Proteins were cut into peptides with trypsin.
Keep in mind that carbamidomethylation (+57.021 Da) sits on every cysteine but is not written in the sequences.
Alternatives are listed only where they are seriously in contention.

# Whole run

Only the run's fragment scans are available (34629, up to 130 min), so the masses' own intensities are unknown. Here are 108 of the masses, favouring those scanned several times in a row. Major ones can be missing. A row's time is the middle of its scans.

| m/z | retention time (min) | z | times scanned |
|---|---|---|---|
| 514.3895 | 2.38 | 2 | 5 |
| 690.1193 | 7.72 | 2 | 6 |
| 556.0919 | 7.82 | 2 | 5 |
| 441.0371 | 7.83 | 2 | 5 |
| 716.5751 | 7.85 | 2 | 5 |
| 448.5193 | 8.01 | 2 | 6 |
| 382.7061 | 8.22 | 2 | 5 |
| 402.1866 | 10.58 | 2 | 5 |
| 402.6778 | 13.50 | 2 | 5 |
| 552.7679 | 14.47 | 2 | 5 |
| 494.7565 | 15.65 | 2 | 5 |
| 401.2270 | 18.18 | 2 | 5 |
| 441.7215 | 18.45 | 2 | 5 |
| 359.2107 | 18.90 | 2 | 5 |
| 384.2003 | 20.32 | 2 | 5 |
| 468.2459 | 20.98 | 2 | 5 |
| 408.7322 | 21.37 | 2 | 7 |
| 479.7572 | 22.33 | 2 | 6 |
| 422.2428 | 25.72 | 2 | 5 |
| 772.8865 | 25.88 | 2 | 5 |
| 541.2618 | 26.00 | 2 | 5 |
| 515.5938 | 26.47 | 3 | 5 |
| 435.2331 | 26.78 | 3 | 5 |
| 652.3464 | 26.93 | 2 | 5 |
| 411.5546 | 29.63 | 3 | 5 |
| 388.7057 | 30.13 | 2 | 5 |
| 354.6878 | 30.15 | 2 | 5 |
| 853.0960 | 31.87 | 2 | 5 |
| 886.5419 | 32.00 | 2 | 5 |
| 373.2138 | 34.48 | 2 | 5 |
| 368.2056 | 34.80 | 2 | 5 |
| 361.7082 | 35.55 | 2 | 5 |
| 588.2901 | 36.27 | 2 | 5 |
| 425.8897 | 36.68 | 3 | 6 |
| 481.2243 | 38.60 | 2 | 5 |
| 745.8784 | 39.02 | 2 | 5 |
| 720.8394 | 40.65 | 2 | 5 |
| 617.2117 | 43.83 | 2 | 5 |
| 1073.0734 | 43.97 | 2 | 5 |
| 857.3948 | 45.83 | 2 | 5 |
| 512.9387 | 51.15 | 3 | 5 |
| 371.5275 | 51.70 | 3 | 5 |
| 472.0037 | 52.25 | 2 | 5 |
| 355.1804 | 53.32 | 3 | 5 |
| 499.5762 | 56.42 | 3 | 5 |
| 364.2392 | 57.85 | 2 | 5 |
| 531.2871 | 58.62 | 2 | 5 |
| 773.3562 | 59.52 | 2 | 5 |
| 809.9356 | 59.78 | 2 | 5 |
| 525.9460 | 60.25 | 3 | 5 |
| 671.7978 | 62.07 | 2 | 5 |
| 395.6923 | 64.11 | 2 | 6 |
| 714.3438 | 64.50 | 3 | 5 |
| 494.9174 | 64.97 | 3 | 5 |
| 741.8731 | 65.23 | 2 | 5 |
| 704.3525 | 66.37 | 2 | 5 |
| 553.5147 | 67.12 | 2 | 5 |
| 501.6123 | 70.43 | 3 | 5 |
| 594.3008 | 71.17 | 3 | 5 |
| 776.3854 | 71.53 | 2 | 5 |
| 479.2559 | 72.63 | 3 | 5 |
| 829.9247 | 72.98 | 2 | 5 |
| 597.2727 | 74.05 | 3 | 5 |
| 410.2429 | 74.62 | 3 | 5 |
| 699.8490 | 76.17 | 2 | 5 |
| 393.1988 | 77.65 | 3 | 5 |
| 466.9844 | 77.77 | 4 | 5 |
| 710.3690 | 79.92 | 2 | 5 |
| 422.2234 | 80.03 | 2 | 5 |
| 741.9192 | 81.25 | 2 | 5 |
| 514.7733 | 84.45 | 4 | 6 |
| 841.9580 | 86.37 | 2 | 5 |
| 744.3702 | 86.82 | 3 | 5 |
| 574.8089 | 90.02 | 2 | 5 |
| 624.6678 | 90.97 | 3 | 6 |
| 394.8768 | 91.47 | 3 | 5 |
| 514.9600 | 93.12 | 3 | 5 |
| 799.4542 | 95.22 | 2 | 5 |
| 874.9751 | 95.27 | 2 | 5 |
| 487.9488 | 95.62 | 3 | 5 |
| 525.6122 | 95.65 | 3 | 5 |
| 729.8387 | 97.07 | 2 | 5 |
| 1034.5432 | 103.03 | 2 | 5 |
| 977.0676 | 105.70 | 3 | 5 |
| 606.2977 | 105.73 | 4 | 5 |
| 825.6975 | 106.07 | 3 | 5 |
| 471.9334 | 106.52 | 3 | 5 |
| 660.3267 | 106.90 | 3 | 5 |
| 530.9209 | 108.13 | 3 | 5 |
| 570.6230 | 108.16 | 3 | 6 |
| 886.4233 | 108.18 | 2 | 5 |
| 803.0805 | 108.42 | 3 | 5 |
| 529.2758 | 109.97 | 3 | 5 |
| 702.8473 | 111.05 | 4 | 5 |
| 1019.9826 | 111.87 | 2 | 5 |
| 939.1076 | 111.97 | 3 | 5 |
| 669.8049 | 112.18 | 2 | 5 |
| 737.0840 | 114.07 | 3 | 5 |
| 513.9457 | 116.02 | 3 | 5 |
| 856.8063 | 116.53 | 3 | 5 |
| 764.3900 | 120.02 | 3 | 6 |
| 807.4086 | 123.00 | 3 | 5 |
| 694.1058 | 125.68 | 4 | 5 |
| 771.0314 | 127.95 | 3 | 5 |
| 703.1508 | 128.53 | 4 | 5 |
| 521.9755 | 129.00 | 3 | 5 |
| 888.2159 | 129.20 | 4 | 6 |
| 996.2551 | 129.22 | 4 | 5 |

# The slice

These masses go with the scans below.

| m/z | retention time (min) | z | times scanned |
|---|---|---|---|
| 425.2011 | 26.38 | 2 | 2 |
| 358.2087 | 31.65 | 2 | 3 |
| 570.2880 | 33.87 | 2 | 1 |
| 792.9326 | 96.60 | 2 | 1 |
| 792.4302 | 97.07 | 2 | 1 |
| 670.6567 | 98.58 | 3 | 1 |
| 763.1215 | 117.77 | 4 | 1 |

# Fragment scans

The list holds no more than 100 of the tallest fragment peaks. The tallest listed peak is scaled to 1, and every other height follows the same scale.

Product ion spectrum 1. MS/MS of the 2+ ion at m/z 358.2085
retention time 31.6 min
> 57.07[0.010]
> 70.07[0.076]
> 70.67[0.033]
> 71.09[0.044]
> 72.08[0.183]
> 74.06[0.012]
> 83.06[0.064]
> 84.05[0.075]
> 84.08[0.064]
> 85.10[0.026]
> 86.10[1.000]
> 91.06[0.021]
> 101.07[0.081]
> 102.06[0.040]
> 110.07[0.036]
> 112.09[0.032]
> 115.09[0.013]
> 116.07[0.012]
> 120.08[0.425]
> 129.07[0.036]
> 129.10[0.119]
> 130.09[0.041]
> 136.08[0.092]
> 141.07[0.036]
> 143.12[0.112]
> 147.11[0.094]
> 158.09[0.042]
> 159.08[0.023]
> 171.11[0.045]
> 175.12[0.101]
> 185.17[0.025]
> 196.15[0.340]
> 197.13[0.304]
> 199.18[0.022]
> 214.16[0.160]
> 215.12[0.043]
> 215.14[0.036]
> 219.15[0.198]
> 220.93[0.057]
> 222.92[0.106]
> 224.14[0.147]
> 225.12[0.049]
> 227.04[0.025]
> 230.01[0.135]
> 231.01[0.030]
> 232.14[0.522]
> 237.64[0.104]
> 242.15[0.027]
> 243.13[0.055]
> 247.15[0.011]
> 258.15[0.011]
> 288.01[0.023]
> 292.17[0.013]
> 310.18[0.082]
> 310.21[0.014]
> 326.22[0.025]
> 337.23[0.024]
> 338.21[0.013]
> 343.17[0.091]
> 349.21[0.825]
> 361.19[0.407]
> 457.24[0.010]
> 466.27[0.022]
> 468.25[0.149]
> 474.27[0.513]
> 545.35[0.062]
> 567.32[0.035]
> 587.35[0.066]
Peptide: AGLLEGR (0.95)
Fragment assignments: 84.05: E-H2O immonium | 86.10: L/I immonium | 101.07: a2 | 102.06: E immonium | 112.09: R-NH3 immonium | 129.07: b2 | 143.12: internal-GL-CO | 158.09: y1-NH3 | 171.11: internal-GL | 175.12: y1 | 214.16: a3 | 215.12: y2-NH3 | 215.14: internal-LE-CO | 224.14: b3-H2O | 225.12: internal-LE-H2O | 232.14: y2 | 237.64: y4 2+ | 242.15: b3 | 243.13: internal-LE | 337.23: b4-H2O | 343.17: y3-H2O | 349.21: precursor-H2O 2+ | 361.19: y3 | 457.24: y4-NH3 | 466.27: b5-H2O | 474.27: y4 | 587.35: y5

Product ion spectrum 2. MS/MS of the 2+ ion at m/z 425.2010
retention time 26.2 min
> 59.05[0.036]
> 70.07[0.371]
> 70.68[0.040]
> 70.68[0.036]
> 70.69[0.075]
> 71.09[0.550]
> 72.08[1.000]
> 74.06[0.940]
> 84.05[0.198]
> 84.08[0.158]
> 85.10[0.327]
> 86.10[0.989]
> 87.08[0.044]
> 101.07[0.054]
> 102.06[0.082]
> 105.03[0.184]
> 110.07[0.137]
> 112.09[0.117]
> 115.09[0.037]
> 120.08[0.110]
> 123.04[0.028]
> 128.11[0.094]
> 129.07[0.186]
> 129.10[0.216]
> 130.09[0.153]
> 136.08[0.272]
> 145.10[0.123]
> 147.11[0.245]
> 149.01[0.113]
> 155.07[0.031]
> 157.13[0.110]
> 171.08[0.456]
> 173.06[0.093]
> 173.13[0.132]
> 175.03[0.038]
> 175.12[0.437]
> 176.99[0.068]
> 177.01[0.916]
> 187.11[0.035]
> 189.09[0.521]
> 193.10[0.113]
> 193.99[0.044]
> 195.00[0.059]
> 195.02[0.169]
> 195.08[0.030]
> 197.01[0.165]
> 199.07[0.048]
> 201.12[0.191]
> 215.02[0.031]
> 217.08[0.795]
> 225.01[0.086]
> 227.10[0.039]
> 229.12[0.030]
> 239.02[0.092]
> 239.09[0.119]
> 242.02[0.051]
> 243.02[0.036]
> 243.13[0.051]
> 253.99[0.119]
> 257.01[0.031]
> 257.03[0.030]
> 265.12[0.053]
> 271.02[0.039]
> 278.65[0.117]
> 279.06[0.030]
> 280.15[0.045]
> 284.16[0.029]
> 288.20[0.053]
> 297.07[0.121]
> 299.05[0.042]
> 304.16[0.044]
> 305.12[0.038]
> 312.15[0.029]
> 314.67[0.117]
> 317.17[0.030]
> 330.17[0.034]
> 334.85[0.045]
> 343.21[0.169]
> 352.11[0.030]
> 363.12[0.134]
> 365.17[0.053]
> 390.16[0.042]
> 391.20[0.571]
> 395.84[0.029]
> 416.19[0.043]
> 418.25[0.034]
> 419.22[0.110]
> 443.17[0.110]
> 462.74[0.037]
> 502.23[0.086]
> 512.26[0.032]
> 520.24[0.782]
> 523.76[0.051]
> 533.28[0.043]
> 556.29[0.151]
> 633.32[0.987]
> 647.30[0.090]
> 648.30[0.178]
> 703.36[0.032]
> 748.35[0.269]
Peptide: TDLESER (0.99)
Fragment assignments: 74.06: a1 | 84.05: E-H2O immonium | 86.10: L/I immonium | 102.06: E immonium | 112.09: R-NH3 immonium | 175.12: y1 | 189.09: a2 | 199.07: b2-H2O | 217.08: b2 | 304.16: y2 | 312.15: b3-H2O | 317.17: y5 2+ | 330.17: b3 | 391.20: y3 | 416.19: precursor-H2O 2+ | 502.23: y4-H2O | 520.24: y4 | 633.32: y5 | 748.35: y6

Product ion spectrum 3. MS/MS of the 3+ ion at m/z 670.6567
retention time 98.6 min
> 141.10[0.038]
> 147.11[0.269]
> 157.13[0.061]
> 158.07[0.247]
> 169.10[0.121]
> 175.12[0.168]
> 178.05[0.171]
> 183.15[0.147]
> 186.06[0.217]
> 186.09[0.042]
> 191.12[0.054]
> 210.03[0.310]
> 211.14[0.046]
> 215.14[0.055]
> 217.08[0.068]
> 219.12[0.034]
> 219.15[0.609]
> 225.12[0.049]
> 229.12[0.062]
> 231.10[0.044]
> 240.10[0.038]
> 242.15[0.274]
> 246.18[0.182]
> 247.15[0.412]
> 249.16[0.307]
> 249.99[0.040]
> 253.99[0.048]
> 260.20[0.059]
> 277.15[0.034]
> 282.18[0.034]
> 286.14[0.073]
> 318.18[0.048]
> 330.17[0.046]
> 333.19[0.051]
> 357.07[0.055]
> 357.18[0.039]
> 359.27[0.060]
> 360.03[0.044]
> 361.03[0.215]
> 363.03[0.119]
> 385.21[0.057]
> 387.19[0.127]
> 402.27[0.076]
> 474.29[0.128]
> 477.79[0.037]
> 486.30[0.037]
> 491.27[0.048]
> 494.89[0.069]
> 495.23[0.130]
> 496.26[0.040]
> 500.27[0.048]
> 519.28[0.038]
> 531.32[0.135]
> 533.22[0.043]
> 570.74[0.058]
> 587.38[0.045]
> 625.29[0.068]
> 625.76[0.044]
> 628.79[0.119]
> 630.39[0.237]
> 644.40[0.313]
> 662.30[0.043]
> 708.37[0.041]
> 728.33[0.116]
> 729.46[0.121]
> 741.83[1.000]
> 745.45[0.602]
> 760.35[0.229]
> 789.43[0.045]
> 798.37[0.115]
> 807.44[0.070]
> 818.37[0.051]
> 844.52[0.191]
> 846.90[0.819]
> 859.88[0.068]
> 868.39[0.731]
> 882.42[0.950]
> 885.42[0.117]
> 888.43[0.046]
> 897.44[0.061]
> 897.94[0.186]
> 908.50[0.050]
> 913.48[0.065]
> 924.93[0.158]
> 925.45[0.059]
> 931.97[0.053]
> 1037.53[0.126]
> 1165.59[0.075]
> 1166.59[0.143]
Peptide: FVAPIPEAERGDMMGAYR (0.90)
Fragment assignments: 175.12: y1 | 219.15: a2 | 247.15: b2 | 318.18: b3 | 628.79: y11 2+ | 728.33: y6 | 741.83: y13 2+ | 798.37: y14 2+ | 807.44: b8-H2O | 846.90: y15 2+ | 882.42: y16 2+
Likely co-fragmented peptide: IQVEHTVTEQVTGIDIVK [z=3] - 147.11: y1 | 242.15: b2 | 246.18: y2 | 359.27: y3 | 474.29: y4 | 587.38: y5 | 644.40: y6 | 708.37: b6 | 745.45: y7 | 844.52: y8 | 1037.53: b9 | 1165.59: b10

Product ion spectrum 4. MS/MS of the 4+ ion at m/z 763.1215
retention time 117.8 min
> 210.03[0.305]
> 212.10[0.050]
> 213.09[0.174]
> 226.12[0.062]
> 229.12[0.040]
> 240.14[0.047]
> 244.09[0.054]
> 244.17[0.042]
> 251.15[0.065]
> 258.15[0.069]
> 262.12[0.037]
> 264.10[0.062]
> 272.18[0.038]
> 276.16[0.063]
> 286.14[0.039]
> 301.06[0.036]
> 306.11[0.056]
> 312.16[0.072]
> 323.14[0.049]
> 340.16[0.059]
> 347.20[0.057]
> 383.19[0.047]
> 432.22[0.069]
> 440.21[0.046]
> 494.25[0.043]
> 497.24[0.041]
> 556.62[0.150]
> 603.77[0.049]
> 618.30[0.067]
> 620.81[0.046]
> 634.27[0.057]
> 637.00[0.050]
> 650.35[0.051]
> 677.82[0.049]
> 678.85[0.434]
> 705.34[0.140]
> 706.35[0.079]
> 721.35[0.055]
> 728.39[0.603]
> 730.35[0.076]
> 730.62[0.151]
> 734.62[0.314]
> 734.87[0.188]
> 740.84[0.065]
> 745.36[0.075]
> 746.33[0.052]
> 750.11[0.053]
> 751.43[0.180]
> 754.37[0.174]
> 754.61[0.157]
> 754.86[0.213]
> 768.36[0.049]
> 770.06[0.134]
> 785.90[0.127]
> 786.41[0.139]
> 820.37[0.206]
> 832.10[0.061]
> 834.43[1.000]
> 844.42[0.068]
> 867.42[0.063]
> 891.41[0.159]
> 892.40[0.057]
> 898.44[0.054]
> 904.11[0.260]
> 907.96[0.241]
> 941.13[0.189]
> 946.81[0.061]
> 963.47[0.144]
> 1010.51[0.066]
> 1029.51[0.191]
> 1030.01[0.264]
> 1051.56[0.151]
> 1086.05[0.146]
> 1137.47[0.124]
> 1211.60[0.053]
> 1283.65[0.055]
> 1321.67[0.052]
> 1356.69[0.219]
Peptide: NPQSESVHLDQFPDVPAAWRDEALAEK (0.90)
Fragment assignments: 212.10: b2 | 213.09: internal-PD | 226.12: internal-PQ | 229.12: internal-LD | 240.14: internal-PAA | 244.09: internal-DQ | 251.15: internal-HL | 258.15: y2-H2O | 276.16: y2 | 312.16: internal-PDV | 323.14: b3-NH3 | 340.16: b3 | 347.20: y3 | 440.21: b8 2+ | 556.62: y15 3+ | 618.30: b11 2+ | 678.85: y12 2+ | 728.39: y13 2+ | 734.62: y26 4+ | 734.87: y26 4+ iso1 | 770.06: y20 3+ | 785.90: y14 2+ | 786.41: y14 2+ iso1 | 834.43: y15 2+ | 904.11: y24 3+ | 907.96: y16 2+ | 946.81: y25 3+ | 963.47: y17-NH3 2+ | 1029.51: y18 2+ | 1030.01: y18 2+ iso1 | 1086.05: y19 2+ | 1356.69: y12

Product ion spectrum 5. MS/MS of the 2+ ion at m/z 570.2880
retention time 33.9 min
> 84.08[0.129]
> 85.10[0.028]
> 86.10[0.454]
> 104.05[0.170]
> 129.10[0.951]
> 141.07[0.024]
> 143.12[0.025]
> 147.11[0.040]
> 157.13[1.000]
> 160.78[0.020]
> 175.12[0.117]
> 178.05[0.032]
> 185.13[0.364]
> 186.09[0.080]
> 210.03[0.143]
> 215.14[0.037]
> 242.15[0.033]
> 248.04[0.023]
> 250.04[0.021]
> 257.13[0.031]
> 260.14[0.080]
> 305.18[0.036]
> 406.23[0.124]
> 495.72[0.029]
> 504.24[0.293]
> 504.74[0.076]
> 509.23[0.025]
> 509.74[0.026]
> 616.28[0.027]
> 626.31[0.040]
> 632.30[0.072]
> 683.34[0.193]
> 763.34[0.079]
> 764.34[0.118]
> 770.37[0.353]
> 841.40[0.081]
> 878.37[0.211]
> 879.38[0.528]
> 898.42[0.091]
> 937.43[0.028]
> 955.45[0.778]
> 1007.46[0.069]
Peptide: ALGGASGGYTSAK (0.99)
Fragment assignments: 84.08: K-NH3 immonium | 86.10: L/I immonium | 129.10: y1-H2O | 147.11: y1 | 157.13: a2 | 185.13: b2 | 186.09: internal-GGA | 242.15: b3 | 305.18: y3 | 406.23: y4 | 626.31: y6 | 683.34: y7 | 770.37: y8 | 841.40: y9 | 898.42: y10 | 937.43: y11-H2O | 955.45: y11
Likely co-fragmented peptide: MKDMQEAER [z=2] - 175.12: y1 | 260.14: b2 | 504.24: y4 | 632.30: y5 | 763.34: y6 | 878.37: y7

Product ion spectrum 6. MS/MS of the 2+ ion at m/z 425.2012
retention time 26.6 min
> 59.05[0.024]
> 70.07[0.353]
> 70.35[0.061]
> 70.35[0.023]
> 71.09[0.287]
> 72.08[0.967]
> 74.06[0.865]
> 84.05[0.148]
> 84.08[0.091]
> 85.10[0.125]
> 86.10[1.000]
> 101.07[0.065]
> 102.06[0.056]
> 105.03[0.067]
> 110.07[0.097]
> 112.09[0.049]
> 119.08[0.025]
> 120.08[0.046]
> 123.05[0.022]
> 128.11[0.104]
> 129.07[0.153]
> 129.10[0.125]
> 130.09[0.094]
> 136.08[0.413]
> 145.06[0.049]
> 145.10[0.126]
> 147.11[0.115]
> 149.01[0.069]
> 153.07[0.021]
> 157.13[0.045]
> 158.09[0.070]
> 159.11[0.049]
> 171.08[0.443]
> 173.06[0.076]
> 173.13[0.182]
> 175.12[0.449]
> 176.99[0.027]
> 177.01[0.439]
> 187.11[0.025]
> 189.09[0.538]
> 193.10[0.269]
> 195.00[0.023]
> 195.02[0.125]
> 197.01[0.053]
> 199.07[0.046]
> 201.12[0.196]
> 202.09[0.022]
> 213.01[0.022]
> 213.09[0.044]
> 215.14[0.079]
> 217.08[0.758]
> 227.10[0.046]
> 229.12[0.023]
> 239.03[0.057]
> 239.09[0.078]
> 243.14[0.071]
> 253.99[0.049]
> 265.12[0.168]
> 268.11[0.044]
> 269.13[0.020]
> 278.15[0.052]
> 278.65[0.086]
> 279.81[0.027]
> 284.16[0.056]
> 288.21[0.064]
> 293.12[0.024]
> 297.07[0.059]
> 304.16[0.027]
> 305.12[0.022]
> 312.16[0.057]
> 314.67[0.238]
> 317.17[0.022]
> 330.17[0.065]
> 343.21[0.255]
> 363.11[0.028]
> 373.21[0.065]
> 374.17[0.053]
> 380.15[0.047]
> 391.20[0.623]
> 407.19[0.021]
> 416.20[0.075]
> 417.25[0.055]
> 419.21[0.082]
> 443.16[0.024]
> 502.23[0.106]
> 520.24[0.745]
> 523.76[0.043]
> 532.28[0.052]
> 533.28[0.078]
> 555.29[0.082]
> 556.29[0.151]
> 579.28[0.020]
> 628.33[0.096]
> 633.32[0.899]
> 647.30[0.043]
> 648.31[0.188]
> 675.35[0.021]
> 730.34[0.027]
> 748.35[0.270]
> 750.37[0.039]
Same precursor as scan 2 and at about the same time. The peaks in common include that scan's b3, y1, y2, y3, y4, y5, y5 2+ and y6.
Peptide: TDLESER (0.99)
Fragment assignments: 74.06: a1 | 84.05: E-H2O immonium | 86.10: L/I immonium | 102.06: E immonium | 112.09: R-NH3 immonium | 158.09: y1-NH3 | 175.12: y1 | 189.09: a2 | 199.07: b2-H2O | 201.12: internal-DL-CO | 215.14: internal-LE-CO | 217.08: b2 | 229.12: internal-DL | 243.14: internal-LE | 304.16: y2 | 312.16: b3-H2O | 317.17: y5 2+ | 330.17: b3 | 374.17: y3-NH3 | 391.20: y3 | 416.20: precursor-H2O 2+ | 502.23: y4-H2O | 520.24: y4 | 633.32: y5 | 730.34: y6-H2O | 748.35: y6

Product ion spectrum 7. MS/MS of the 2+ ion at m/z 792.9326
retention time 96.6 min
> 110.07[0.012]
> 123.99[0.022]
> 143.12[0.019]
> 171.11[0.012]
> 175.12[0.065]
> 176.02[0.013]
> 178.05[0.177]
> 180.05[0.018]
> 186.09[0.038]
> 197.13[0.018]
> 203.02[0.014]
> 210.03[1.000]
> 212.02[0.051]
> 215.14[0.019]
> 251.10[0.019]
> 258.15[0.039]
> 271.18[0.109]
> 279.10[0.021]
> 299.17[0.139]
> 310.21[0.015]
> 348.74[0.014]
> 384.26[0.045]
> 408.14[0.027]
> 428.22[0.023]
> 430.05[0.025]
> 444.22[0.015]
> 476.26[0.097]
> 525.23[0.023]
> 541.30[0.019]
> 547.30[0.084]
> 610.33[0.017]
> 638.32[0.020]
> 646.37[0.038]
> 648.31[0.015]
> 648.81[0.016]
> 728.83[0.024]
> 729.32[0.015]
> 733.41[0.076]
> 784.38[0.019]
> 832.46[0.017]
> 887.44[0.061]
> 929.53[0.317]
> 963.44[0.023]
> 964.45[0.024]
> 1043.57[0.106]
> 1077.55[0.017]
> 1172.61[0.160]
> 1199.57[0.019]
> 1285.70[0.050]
Peptide: GAGLIENPVSVAPGFR picked at isotope +1 (0.99)
Fragment assignments: 175.12: y1 | 186.09: b3 | 258.15: internal-SVA | 271.18: a4 | 299.17: b4 | 476.26: y4 | 541.30: b6 | 547.30: y5 | 638.32: b7-NH3 | 646.37: y6 | 733.41: y7 | 832.46: y8 | 929.53: y9 | 1043.57: y10 | 1172.61: y11 | 1285.70: y12

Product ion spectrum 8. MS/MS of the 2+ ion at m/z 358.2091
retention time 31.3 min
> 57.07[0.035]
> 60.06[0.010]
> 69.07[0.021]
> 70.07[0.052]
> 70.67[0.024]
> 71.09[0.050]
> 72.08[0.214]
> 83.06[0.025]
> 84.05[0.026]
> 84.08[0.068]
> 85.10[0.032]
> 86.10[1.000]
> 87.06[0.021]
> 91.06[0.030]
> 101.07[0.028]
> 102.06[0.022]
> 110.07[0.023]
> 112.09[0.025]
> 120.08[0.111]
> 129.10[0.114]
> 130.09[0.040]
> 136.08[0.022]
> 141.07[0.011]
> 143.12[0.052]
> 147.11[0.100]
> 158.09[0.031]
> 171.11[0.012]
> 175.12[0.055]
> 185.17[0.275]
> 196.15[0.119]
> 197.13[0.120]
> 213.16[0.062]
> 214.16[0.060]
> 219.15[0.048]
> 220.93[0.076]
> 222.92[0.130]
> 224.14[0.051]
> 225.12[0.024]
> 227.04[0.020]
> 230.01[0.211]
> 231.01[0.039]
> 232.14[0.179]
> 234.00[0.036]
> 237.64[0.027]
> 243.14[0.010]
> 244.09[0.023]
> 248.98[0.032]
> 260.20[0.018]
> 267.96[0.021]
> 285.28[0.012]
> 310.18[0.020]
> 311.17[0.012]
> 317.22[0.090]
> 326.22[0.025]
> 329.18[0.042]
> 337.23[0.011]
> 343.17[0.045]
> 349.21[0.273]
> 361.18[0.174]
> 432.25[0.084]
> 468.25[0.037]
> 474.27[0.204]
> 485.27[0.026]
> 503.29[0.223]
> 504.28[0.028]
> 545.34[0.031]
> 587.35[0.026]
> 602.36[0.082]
Same precursor as scan 1 and at about the same time. Shared peaks include scan 1's y1, y2, y3, y4, y4 2+ and y5.
Peptide: AGLLEGR (0.98)
Fragment assignments: 84.05: E-H2O immonium | 86.10: L/I immonium | 101.07: a2 | 102.06: E immonium | 112.09: R-NH3 immonium | 143.12: internal-GL-CO | 158.09: y1-NH3 | 171.11: internal-GL | 175.12: y1 | 214.16: a3 | 224.14: b3-H2O | 225.12: internal-LE-H2O | 232.14: y2 | 237.64: y4 2+ | 243.14: internal-LE | 337.23: b4-H2O | 343.17: y3-H2O | 349.21: precursor-H2O 2+ | 361.18: y3 | 474.27: y4 | 587.35: y5

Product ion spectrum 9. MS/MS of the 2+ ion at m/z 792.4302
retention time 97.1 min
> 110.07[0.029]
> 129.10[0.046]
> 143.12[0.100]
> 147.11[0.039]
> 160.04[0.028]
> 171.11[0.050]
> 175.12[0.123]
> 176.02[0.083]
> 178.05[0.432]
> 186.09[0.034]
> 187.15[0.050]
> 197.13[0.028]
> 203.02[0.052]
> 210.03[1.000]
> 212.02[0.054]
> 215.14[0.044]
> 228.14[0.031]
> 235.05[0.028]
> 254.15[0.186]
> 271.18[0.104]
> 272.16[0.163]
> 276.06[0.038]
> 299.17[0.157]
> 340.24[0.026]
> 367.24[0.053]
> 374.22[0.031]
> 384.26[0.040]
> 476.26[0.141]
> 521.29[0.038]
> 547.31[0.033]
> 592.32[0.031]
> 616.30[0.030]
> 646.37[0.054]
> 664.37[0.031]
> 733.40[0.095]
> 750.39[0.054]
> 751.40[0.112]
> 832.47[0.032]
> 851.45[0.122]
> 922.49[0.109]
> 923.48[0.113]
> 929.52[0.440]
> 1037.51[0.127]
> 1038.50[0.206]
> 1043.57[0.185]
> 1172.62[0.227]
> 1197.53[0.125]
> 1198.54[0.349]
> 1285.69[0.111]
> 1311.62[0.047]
Peptide: GAGLIENPVSVAPGFR (0.99)
Fragment assignments: 175.12: y1 | 186.09: b3 | 271.18: a4 | 299.17: b4 | 476.26: y4 | 547.31: y5 | 646.37: y6 | 733.40: y7 | 832.47: y8 | 929.52: y9 | 1043.57: y10 | 1172.62: y11 | 1285.69: y12
Likely co-fragmented peptide: GLTICDATSAAFAQR [z=2] - 171.11: b2 | 272.16: b3 | 521.29: y4 | 592.32: y5 | 750.39: y7 | 1197.53: y11

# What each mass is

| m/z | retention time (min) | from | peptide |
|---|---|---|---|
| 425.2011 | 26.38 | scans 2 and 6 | TDLESER |
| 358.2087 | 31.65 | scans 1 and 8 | AGLLEGR |
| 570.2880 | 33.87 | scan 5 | ALGGASGGYTSAK |
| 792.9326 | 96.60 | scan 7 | GAGLIENPVSVAPGFR picked at isotope +1 |
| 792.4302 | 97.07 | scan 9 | GAGLIENPVSVAPGFR |
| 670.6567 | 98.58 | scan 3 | FVAPIPEAERGDMMGAYR |
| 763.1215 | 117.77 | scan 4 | NPQSESVHLDQFPDVPAAWRDEALAEK |